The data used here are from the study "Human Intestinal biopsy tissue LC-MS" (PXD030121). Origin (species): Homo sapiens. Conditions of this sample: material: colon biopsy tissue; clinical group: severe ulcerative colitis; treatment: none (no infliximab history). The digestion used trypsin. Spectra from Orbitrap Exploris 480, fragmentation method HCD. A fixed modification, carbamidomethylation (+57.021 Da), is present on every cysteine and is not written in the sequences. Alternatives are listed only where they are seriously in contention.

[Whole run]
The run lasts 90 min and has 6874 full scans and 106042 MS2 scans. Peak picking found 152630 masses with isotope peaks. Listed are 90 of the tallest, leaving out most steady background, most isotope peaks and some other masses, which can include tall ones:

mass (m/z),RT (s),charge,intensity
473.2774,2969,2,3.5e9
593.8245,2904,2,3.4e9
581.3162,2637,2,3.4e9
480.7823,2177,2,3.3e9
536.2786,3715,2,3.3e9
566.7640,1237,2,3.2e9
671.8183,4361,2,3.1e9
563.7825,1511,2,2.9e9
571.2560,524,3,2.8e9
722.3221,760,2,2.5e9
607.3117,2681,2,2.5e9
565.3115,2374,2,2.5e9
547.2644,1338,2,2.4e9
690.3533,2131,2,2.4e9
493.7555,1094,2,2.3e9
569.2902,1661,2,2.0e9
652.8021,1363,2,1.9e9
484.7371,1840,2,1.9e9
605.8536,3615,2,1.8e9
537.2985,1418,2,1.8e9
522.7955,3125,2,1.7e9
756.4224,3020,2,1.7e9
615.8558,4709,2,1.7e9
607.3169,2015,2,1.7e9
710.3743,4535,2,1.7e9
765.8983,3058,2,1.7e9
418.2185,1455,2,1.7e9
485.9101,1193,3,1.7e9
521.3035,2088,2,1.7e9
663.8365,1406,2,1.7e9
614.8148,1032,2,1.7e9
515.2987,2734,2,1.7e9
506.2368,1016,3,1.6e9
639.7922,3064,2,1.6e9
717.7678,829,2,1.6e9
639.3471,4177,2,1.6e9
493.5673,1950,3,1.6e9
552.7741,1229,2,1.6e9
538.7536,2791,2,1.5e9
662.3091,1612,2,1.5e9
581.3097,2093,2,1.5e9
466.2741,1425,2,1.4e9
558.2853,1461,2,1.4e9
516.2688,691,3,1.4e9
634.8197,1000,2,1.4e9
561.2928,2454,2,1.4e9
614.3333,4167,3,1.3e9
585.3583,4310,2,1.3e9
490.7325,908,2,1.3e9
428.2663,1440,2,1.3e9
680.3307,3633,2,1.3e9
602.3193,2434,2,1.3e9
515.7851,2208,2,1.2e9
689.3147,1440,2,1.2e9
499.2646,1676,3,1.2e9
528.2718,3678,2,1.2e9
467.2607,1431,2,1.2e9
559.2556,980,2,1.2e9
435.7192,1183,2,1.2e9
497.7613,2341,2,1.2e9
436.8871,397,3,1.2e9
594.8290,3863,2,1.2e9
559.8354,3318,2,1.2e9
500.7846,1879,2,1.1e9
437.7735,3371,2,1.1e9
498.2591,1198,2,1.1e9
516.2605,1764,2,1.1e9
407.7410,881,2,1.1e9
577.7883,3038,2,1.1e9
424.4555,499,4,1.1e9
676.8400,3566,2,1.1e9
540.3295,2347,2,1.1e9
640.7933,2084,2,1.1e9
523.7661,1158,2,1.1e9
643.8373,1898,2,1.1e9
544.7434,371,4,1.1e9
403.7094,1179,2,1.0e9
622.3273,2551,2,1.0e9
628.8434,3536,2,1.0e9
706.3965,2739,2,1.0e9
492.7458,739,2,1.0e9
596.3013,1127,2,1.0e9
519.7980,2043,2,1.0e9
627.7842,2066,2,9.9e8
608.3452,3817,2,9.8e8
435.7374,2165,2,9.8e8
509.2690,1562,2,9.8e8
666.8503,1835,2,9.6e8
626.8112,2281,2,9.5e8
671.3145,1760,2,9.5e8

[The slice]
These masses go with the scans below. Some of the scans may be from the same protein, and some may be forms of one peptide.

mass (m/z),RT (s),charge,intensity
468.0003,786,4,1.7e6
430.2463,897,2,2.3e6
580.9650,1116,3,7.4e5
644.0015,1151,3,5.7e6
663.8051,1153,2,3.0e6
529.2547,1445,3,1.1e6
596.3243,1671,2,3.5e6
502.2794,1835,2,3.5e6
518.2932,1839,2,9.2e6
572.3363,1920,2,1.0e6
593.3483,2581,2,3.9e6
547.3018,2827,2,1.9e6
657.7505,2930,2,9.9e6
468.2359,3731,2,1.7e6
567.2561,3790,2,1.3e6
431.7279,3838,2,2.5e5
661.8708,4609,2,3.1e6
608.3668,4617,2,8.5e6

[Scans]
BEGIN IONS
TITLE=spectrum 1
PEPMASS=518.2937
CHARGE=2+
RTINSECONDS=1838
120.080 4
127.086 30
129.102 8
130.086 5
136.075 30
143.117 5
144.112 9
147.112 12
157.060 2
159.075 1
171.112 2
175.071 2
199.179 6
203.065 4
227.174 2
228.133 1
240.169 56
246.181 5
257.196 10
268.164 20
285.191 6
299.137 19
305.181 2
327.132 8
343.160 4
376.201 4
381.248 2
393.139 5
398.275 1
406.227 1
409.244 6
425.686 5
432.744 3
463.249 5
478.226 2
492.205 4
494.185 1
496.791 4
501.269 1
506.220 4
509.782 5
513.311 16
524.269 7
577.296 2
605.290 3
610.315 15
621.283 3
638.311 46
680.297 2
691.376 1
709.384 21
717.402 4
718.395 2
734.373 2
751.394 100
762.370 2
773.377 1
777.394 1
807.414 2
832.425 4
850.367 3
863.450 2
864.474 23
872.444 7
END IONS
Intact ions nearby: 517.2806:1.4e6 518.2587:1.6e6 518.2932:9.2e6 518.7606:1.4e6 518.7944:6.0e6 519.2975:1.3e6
Matched peaks: 129.102 is y1-18; 130.086 is y1-17; 136.075 is immonium Y; 144.112 is a1; 147.112 is y1; 199.179 is internal LI-28; 227.174 is internal LI; 228.133 is internal IN; 246.181 is y2; 257.196 is a2; 268.164 is b2-17; 285.191 is b2; 343.160 is internal IND; 376.201 is y6^2+; 381.248 is b3-17; 393.139 is internal NDY; 398.275 is b3; 409.244 is y3; 432.744 is y7^2+; 492.205 is internal NDYV; 506.220 is internal INDY; 509.782 is parent-17^2+; 524.269 is y4; 610.315 is b5-17; 621.283 is y5-17; 638.311 is y5; 734.373 is y6-17; 751.394 is y6; 773.377 is b6-17; 864.474 is y7; 872.444 is b7-17
Peptide candidates: {"K(carb)LINDYVK": "85%"}

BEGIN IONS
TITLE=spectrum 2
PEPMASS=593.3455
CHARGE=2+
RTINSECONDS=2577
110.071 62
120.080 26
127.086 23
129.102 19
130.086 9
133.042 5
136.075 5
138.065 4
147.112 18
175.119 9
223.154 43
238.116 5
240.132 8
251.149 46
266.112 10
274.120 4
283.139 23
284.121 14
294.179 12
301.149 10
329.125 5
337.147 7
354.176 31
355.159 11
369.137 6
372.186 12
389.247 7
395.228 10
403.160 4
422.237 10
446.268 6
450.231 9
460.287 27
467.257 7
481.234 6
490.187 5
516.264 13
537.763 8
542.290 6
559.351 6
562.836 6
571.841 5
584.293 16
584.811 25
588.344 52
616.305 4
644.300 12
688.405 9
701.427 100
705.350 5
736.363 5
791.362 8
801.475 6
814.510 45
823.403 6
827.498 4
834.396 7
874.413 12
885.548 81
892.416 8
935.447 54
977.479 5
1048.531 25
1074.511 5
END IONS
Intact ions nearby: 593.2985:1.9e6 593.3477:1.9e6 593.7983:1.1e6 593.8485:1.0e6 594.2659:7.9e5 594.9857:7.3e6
Matched peaks: 175.119 is y1; 283.139 is b2-18; 284.121 is b2-17; 301.149 is b2; 354.176 is b3-18; 355.159 is b3-17; 372.186 is b3; 389.247 is y3; 460.287 is y4; 467.257 is b4-18; 588.344 is y5; 701.427 is y6; 814.510 is y7; 885.548 is y8
Peptide candidates: {"EK(carb)AILQATLR": "85%", "(carb)-EKAILQATLR": "5%"}
These differ only in where the modification sits.

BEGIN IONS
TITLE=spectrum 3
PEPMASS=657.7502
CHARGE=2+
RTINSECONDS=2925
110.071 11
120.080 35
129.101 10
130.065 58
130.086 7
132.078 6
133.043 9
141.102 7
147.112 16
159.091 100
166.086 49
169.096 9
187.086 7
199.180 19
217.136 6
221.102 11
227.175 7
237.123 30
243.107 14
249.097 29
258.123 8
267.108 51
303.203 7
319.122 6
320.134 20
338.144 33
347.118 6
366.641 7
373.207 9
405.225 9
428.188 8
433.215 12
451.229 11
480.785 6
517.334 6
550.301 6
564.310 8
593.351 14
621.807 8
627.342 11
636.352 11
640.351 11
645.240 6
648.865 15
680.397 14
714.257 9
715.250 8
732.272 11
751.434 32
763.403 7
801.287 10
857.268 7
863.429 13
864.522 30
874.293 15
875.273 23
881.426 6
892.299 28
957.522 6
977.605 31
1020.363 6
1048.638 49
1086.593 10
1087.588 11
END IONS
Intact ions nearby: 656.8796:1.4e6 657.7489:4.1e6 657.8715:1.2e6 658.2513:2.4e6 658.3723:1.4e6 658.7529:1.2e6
Matched peaks: 120.080 is immonium F; 133.043 is immonium C(cam); 159.091 is immonium W; 166.086 is y1; 237.123 is y2; 243.107 is b2; 428.188 is b4; 645.240 is b6; 714.257 is b7-18; 715.250 is b7-17; 732.272 is b7; 874.293 is b8-18; 875.273 is b8-17; 892.299 is b8
Peptide candidates: {"NQGQCGSCWAF": "99%"}

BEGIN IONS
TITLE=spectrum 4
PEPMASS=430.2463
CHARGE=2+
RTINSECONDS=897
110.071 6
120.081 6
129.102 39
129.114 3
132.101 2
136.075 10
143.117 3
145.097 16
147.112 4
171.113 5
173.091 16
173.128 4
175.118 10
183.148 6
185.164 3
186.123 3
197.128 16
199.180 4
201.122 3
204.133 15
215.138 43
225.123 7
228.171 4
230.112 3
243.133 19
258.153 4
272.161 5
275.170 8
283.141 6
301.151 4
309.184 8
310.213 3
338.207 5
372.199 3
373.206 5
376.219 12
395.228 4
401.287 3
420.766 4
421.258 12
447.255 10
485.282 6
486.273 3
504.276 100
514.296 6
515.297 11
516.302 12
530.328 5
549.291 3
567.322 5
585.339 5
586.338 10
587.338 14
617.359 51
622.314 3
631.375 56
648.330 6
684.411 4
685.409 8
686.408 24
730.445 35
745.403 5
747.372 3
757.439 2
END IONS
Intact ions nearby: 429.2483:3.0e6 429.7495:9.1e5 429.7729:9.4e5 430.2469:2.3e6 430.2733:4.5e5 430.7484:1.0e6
Matched peaks: 129.102 is y1-18; 143.117 is internal IG-28; 145.097 is internal AT-28; 147.112 is y1; 171.113 is internal IG; 173.091 is internal AT; 186.123 is y2-18; 204.133 is y2; 215.138 is a2; 225.123 is b2-18; 230.112 is internal GAT; 243.133 is b2; 275.170 is y3; 301.151 is internal GATA; 309.184 is y7^2+; 338.207 is b3-18; 376.219 is y4; 395.228 is b4-18; 447.255 is y5; 504.276 is y6; 617.359 is y7; 730.445 is y8
Peptide candidates: {"ELIGATAGK": "99%"}

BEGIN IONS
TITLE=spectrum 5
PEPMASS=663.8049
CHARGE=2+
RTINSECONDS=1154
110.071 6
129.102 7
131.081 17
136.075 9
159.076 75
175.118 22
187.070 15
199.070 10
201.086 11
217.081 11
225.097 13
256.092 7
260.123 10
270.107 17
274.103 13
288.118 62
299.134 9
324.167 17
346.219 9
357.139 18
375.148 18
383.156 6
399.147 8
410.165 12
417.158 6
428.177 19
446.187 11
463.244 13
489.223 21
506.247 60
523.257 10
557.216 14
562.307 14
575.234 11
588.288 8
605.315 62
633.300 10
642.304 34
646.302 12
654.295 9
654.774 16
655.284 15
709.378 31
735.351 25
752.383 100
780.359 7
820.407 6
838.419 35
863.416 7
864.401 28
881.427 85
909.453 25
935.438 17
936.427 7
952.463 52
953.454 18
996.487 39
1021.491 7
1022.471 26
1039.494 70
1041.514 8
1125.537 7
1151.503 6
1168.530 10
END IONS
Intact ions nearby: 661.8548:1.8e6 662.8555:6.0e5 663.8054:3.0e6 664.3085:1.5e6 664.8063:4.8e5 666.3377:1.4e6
Matched peaks: 131.081 is a2; 159.076 is b2; 175.118 is y1; 187.070 is internal GE; 199.070 is internal ES-18; 201.086 is internal AE; 217.081 is internal ES; 256.092 is internal GES-18; 260.123 is a3; 270.107 is b3-18; 274.103 is internal GES; 288.118 is b3; 346.219 is y2; 357.139 is b4-18; 375.148 is b4; 417.158 is internal ESAE; 428.177 is b5-18; 446.187 is b5; 489.223 is y3-17; 506.247 is y3; 557.216 is b6-18; 575.234 is b6; 588.288 is y4-17; 605.315 is y4; 735.351 is y5-17; 752.383 is y5; 863.416 is y6-18; 864.401 is y6-17; 881.427 is y6; 935.438 is y7-17; 952.463 is y7; 1021.491 is y8-18; 1022.471 is y8-17; 1039.494 is y8; 1151.503 is y9-17; 1168.530 is y9
Peptide candidates: {"TGESAEFVCK(carb)R": "90%"}

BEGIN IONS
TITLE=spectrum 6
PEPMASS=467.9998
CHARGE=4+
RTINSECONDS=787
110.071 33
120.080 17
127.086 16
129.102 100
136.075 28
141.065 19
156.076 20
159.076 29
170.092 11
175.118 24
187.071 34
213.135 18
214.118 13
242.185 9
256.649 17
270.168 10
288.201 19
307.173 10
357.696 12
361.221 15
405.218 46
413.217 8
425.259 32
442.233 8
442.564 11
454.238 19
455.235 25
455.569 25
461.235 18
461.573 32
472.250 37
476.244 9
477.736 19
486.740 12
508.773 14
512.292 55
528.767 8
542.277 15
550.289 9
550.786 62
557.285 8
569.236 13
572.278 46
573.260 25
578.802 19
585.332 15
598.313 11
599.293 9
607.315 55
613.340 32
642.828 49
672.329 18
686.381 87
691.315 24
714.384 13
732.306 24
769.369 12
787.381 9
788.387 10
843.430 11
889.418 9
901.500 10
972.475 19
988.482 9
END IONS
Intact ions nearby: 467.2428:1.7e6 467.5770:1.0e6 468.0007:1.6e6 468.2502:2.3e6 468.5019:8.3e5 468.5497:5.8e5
Matched peaks: 120.080 is b2-18^2+; 175.118 is y1; 361.221 is y3; 405.218 is y12^3+; 454.238 is b4-18; 472.250 is b4; 476.244 is y4; 508.773 is y9^2+; 578.802 is y11^2+; 585.332 is b5; 598.313 is y12-18^2+; 607.315 is y12^2+; 642.828 is y13^2+; 686.381 is y6; 901.500 is y8
Peptide candidates: {"KQQSIAGS(-h2o)ADSKPIDVSR": "75%", "KQQSIAGSAD(-h2o)SKPIDVSR": "10%"}
These differ only in where the modification sits.

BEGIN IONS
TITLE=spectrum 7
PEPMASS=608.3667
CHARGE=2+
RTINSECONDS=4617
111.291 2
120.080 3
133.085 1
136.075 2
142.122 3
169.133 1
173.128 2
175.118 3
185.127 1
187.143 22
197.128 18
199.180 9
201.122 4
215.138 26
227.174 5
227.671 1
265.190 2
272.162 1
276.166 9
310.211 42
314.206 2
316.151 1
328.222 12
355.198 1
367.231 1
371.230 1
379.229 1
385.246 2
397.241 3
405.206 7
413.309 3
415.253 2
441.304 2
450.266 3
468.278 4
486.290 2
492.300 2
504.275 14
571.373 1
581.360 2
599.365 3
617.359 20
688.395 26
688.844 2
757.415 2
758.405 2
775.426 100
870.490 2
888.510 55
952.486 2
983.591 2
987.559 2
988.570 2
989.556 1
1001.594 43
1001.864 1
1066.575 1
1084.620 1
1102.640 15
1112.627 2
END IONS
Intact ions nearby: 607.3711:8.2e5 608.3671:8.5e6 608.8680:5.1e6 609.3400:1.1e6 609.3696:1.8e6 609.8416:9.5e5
Matched peaks: 173.128 is internal LS-28; 175.118 is y1; 185.127 is internal AL; 187.143 is a2; 197.128 is b2-18; 199.180 is internal LL-28; 201.122 is internal LS; 215.138 is b2; 227.174 is internal LL; 276.166 is y2; 310.211 is b3-18; 314.206 is internal LLS; 328.222 is b3; 371.230 is internal SALV; 405.206 is y3; 413.309 is a4; 415.253 is internal TLLS; 441.304 is b4; 492.300 is y9-18^2+; 504.275 is y4; 581.360 is b6-18; 617.359 is y5; 688.395 is y6; 757.415 is y7-18; 758.405 is y7-17; 775.426 is y7; 888.510 is y8; 983.591 is y9-18; 1001.594 is y9; 1102.640 is y10
Peptide candidates: {"ITLLSALVETR": "99%"}

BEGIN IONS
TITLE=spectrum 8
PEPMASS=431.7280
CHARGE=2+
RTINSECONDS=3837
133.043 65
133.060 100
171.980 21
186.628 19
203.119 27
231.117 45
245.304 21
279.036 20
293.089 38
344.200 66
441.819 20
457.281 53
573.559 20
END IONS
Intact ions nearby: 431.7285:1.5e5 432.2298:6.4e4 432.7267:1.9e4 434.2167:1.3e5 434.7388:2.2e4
Matched peaks: 133.043 is immonium C(cam); 133.060 is y1; 203.119 is a2; 231.117 is b2; 293.089 is y2; 344.200 is b3; 457.281 is b4
Peptide candidates: {"MVILLCN": "98%"}

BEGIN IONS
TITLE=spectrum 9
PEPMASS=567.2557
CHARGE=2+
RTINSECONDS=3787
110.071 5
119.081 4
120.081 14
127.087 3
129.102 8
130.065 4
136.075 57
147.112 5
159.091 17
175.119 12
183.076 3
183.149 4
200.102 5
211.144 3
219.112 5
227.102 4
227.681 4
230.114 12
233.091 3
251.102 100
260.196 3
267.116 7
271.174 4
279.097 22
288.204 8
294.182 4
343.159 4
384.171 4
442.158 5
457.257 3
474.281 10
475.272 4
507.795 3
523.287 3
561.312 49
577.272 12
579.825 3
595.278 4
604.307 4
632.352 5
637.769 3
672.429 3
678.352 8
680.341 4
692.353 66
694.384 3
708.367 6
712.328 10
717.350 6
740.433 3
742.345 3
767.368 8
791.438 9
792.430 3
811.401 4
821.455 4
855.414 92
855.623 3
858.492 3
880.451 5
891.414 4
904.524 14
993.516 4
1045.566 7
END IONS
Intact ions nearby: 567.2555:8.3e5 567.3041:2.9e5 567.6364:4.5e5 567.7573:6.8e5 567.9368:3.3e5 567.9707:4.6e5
Matched peaks: 136.075 is immonium Y; 159.091 is immonium W; 175.119 is y1; 251.102 is a2; 271.174 is y2-17; 279.097 is b2; 288.204 is y2; 442.158 is b3; 457.257 is y3-17; 474.281 is y3; 561.312 is y4; 692.353 is y5; 855.414 is y6
Peptide candidates: {"DYYMSWIR": "99%"}

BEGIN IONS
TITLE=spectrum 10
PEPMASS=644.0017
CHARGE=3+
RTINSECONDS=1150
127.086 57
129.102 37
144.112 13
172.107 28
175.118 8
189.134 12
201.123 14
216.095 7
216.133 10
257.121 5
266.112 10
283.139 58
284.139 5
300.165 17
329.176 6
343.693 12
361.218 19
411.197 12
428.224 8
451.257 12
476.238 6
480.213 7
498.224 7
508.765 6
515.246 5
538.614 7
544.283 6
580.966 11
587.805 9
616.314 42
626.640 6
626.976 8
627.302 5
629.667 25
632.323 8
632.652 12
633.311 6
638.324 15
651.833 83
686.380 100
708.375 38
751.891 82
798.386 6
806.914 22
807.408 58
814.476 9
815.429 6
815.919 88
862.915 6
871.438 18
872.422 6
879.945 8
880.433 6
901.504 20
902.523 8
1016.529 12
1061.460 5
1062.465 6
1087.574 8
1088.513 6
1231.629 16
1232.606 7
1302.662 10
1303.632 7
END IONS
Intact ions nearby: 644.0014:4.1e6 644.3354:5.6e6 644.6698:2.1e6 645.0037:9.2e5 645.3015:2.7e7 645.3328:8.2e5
Matched peaks: 144.112 is a1; 172.107 is y3-18^2+; 175.118 is y1; 201.123 is internal SI; 216.095 is internal QS; 216.133 is internal SK; 257.121 is internal QQ; 283.139 is b2-17; 300.165 is b2; 343.693 is y6^2+; 361.218 is y3; 411.197 is b3-17; 428.224 is b3; 451.257 is y8^2+; 498.224 is b4-17; 508.765 is y9^2+; 515.246 is b10^2+; 544.283 is y10^2+; 587.805 is y11^2+; 616.314 is y12^2+; 638.324 is parent-17^3+; 651.833 is y13^2+; 686.380 is y6; 708.375 is y14^2+; 751.891 is y15^2+; 806.914 is y16-18^2+; 807.408 is y16-17^2+; 814.476 is y7; 815.919 is y16^2+; 871.438 is y17-17^2+; 879.945 is y17^2+; 901.504 is y8; 1016.529 is y9; 1087.574 is y10; 1231.629 is y12; 1302.662 is y13
Peptide candidates: {"K(carb)QQSIAGSADSKPIDVSR": "85%"}

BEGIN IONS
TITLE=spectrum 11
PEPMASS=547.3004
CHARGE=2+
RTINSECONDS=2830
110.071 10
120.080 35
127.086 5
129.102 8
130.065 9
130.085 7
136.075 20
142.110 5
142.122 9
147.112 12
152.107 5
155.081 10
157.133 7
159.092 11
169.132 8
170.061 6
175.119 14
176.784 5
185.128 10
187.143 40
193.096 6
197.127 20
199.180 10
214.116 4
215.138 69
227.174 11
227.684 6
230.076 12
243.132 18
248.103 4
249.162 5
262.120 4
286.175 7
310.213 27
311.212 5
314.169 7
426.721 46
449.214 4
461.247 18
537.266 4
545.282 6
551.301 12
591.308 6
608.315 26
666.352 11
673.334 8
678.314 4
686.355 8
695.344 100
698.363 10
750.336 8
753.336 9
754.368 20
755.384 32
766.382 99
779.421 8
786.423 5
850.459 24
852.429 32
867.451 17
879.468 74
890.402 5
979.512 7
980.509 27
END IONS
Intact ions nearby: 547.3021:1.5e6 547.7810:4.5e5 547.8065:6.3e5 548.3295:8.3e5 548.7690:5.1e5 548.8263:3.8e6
Matched peaks: 120.080 is immonium F; 157.133 is internal LA-28; 175.119 is y1; 185.128 is internal LA; 187.143 is a2; 197.127 is b2-18; 215.138 is b2; 286.175 is internal TLA; 310.213 is b3-18; 461.247 is y4; 608.315 is y5; 678.314 is y6-17; 695.344 is y6; 766.382 is y7; 879.468 is y8; 980.509 is y9
Peptide candidates: {"LTLASFTQGR": "99%"}

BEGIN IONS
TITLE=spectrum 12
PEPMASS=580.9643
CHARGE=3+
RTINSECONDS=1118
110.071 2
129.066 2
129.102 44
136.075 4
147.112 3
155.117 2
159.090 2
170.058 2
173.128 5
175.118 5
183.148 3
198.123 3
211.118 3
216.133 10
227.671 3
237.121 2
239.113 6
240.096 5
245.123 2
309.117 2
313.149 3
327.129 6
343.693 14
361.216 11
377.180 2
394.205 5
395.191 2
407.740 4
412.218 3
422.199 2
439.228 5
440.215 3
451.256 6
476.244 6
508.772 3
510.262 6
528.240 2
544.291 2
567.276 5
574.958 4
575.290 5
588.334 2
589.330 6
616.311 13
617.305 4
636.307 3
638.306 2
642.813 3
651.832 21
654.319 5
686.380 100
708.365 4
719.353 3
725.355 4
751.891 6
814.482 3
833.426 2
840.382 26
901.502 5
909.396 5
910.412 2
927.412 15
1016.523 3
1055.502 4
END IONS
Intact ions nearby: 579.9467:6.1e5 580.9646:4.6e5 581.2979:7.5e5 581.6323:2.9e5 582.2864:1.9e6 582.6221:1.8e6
Compared with scan 10, the neutral mass is about 189.11 Da lighter. Recurring here: that scan's y8, y8^2+, y9, y9^2+, y10^2+, y12^2+, y13^2+ and y14^2+.
Matched peaks: 129.066 is internal AG; 175.118 is y1; 198.123 is internal SK-18; 216.133 is internal SK; 239.113 is b2-18; 240.096 is b2-17; 245.123 is y2-17; 309.117 is b3-17; 343.693 is y6^2+; 361.216 is y3; 407.740 is y7^2+; 422.199 is b4-17; 439.228 is b4; 451.256 is y8^2+; 476.244 is y4; 508.772 is y9^2+; 510.262 is b5; 544.291 is y10^2+; 567.276 is b6; 574.958 is parent-18^3+; 575.290 is parent-17^3+; 589.330 is y5; 616.311 is y12^2+; 636.307 is b7-18; 651.832 is y13^2+; 654.319 is b7; 686.380 is y6; 708.365 is y14^2+; 725.355 is b8; 814.482 is y7; 840.382 is b9; 901.502 is y8; 909.396 is b10-18; 927.412 is b10; 1016.523 is y9; 1055.502 is b11
Peptide candidates: {"QQS(-h2o)IAGSADSKPIDVSR": "85%"}

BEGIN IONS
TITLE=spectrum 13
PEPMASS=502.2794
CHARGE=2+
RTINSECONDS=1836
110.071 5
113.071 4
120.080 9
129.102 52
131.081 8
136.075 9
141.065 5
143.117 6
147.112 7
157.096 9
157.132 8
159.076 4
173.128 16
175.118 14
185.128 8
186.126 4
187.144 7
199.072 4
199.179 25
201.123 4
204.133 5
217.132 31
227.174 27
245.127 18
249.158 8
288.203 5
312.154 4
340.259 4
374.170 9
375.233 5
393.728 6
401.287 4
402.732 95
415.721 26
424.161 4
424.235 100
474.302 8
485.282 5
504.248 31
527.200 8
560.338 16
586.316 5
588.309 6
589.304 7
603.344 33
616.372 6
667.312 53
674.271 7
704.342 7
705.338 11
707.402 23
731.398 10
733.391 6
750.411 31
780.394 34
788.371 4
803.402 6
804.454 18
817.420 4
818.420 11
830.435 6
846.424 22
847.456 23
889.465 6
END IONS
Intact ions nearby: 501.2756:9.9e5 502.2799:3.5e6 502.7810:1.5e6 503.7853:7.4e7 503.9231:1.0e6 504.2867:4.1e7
Matched peaks: 120.080 is immonium F; 129.102 is a2; 147.112 is y1; 157.096 is b2; 204.133 is y2; 374.170 is internal PFE; 375.233 is y3; 415.721 is y7-17^2+; 424.235 is y7^2+; 474.302 is y4; 586.316 is y5-17; 603.344 is y5; 733.391 is y6-17; 750.411 is y6; 830.435 is y7-17; 847.456 is y7
Peptide candidates: {"GVPFEVK(carb)GK": "90%"}

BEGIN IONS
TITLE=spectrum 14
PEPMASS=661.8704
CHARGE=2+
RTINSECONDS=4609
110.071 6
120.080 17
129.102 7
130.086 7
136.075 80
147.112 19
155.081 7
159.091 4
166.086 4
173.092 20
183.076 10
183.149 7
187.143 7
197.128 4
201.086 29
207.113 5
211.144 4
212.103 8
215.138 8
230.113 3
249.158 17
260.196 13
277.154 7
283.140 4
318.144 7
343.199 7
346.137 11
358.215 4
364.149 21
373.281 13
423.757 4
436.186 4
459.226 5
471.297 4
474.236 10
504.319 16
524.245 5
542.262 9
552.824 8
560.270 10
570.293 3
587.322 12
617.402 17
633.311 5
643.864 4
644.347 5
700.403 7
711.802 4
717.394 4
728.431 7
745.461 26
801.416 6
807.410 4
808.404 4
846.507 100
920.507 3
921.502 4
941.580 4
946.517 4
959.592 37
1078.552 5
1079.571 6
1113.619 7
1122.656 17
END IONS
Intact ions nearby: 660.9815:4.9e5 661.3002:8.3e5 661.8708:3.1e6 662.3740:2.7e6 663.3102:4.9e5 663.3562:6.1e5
Matched peaks: 129.102 is y1-18; 130.086 is y1-17; 136.075 is immonium Y; 147.112 is y1; 173.092 is a2; 183.076 is b2-18; 187.143 is internal LT-28; 197.128 is internal LT-18; 201.086 is b2; 212.103 is internal TQ-18; 215.138 is internal LT; 230.113 is internal TQ; 249.158 is internal YL-28; 260.196 is y2; 277.154 is internal YL; 343.199 is internal LTQ; 346.137 is b3-18; 358.215 is internal LMI; 364.149 is b3; 373.281 is y3; 423.757 is y7^2+; 459.226 is b4-18; 471.297 is y8-18^2+; 474.236 is internal TQLM; 504.319 is y4; 552.824 is y9-18^2+; 560.270 is b5-18; 617.402 is y5; 728.431 is y6-17; 745.461 is y6; 801.416 is b7-18; 846.507 is y7; 941.580 is y8-18; 959.592 is y8; 1122.656 is y9
Peptide candidates: {"EAYLTQLMIIK": "99%"}

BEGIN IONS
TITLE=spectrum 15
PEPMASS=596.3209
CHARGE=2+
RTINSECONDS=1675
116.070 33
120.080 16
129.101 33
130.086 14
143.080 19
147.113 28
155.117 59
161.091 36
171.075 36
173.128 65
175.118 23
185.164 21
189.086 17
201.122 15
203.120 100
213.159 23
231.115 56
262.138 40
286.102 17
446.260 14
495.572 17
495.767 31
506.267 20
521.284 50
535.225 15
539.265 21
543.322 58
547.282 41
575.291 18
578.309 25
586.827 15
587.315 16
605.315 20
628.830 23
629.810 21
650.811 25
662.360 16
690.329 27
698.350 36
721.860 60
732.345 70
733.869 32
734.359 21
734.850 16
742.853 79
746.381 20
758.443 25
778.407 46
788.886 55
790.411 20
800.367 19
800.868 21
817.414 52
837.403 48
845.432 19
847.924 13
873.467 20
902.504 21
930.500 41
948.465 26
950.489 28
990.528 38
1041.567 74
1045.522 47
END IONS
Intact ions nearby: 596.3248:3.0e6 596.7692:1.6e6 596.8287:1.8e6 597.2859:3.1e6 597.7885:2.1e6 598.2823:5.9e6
Matched peaks: 120.080 is immonium F; 129.101 is y1-18; 130.086 is y1-17; 147.113 is y1; 262.138 is y2; 446.260 is y4; 587.315 is parent-18^2+; 746.381 is b6; 817.414 is b7; 902.504 is a8; 930.500 is b8; 1045.522 is b9
Peptide candidates: {"FREELAALDK": "90%"}

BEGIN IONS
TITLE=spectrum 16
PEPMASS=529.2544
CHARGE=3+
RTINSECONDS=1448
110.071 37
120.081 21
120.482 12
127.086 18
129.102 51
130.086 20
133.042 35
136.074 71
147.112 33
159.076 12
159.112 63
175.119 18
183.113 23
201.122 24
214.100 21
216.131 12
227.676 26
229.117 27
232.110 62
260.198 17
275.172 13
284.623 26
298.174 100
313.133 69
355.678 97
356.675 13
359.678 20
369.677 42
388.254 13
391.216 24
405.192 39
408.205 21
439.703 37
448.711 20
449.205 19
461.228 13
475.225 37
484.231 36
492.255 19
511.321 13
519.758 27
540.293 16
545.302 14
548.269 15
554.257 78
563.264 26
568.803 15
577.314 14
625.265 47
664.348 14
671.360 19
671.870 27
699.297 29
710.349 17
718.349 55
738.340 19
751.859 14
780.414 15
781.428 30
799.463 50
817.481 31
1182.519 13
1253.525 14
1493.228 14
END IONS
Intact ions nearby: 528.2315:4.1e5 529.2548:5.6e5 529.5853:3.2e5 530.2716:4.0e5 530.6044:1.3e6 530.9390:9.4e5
Matched peaks: 110.071 is immonium H; 133.042 is immonium C(cam); 136.074 is immonium Y; 159.076 is internal AS; 183.113 is y2-18; 201.122 is y2; 284.623 is b4^2+; 298.174 is y3; 313.133 is b5^2+; 369.677 is b6^2+; 405.192 is b7^2+; 408.205 is b3; 439.703 is b8-18^2+; 448.711 is b8^2+; 475.225 is b9-18^2+; 484.231 is b9^2+; 548.269 is y5; 554.257 is b11-18^2+; 563.264 is b11^2+; 625.265 is b5; 710.349 is a6; 738.340 is b6
Peptide candidates: {"RNHCGIASAASYPT(-h2o)V": "70%", "RNHCGIAS(-h2o)AASYPTV": "10%", "RNHCGIASAAS(-h2o)YPTV": "10%"}
These differ only in where the modification sits.

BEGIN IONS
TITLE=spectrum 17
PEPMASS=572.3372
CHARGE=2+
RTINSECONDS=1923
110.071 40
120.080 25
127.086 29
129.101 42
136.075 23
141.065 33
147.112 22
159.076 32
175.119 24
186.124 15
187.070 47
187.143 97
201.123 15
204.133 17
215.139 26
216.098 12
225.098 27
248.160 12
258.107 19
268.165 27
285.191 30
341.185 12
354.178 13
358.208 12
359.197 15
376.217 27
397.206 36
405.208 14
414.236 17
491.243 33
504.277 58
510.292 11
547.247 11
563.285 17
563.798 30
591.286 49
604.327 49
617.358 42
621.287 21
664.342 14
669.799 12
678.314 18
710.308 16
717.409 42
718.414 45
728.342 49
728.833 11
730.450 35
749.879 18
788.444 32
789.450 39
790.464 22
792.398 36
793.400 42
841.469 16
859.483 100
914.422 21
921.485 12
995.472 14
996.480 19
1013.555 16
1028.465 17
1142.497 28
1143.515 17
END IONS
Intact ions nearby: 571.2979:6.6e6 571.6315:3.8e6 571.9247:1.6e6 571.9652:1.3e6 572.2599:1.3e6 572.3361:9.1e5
Compared with scan 4, the neutral mass is about 284.18 Da heavier. Recurring here: scan 4's y1, y2, y4, y6, y7 and y8.
Matched peaks: 129.101 is y1-18; 147.112 is y1; 186.124 is y2-18; 204.133 is y2; 268.165 is b2-17; 285.191 is b2; 358.208 is y4-18; 376.217 is y4; 397.206 is b3-17; 414.236 is b3; 504.277 is y6; 510.292 is b4-17; 617.358 is y7; 730.450 is y8; 841.469 is y9-18; 859.483 is y9; 1013.555 is y10-17
Peptide candidates: {"LK(carb)ELIGATAGK": "90%"}

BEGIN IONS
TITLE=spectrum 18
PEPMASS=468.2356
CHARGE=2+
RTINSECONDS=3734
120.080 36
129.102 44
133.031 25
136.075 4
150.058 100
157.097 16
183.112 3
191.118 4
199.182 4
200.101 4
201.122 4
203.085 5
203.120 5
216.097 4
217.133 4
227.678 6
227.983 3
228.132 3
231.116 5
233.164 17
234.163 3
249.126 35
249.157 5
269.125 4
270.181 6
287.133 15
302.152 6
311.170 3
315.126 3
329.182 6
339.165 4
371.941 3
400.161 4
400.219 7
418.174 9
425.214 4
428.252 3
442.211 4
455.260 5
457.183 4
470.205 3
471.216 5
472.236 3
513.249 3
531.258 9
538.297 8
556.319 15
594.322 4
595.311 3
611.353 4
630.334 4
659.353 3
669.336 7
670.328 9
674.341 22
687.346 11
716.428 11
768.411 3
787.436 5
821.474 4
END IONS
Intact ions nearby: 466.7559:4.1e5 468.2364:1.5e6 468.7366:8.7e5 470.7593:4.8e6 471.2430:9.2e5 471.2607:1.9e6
Matched peaks: 129.102 is a2; 150.058 is y1; 157.097 is b2; 183.112 is internal LS-18; 200.101 is internal QA; 201.122 is internal LS; 203.085 is internal AM; 216.097 is internal SQ; 231.116 is y2-18; 249.126 is y2; 269.125 is internal SQA-18; 270.181 is b3; 287.133 is internal SQA; 302.152 is internal AMV; 311.170 is internal LSQ-18; 329.182 is internal LSQ; 400.219 is internal LSQA; 418.174 is internal SQAM; 428.252 is internal VLSQ; 538.297 is b6-18; 659.353 is a7; 669.336 is b7-18; 670.328 is b7-17; 687.346 is b7; 768.411 is b8-18
Peptide candidates: {"GVLSQAMVM": "98%"}

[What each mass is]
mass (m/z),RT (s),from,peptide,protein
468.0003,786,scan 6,KQQSIAGS(-h2o)ADSKPIDVSR (site uncertain),AIMP1
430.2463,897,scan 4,ELIGATAGK,ASL
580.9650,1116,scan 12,QQS(-h2o)IAGSADSKPIDVSR,AIMP1
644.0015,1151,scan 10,K(carb)QQSIAGSADSKPIDVSR,AIMP1
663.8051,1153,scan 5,TGESAEFVCK(carb)R,CFHR1
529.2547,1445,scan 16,RNHCGIASAASYPT(-h2o)V (site uncertain),CTSL
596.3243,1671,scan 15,FREELAALDK,ALOX15
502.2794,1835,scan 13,GVPFEVK(carb)GK,AIMP1
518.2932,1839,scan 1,K(carb)LINDYVK,SERPINA3
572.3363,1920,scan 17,LK(carb)ELIGATAGK,ASL
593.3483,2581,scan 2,EK(carb)AILQATLR (site uncertain),AIMP1
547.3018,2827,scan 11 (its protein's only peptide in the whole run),LTLASFTQGR,FKBPL (rests on one peptide)
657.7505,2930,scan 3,NQGQCGSCWAF,CTSL (or a close relative)
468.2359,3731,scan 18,GVLSQAMVM,AIMP1
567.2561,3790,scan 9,DYYMSWIR,IGHV3-11
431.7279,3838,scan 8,MVILLCN,AIMP1
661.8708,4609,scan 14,EAYLTQLMIIK,FCAR
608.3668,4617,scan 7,ITLLSALVETR,SERPINA3

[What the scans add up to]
- Scans 1 and 7: 2 peptides of Alpha-1-antichymotrypsin (SERPINA3, P01011). These scans cover residues 178-185 and 380-390 of its 423 residues.
- Scans 2, 6, 8, 10, 12, 13 and 18: 6 peptides of Aminoacyl tRNA synthase complex-interacting multifunctional protein 1 (AIMP1, Q12904). These scans cover residues 34-43, 137-154, 206-212, 220-228 and 290-298 of its 312 residues.
- Scans 3 and 16: 2 peptides of Procathepsin L (CTSL, P07711). These scans cover residues 131-141 and 319-333 of its 333 residues. 1 of the peptides could also come from a close relative.
- Scans 4 and 17: 2 peptides of Argininosuccinate lyase (ASL, P04424). These scans cover residues 96-106 of its 464 residues.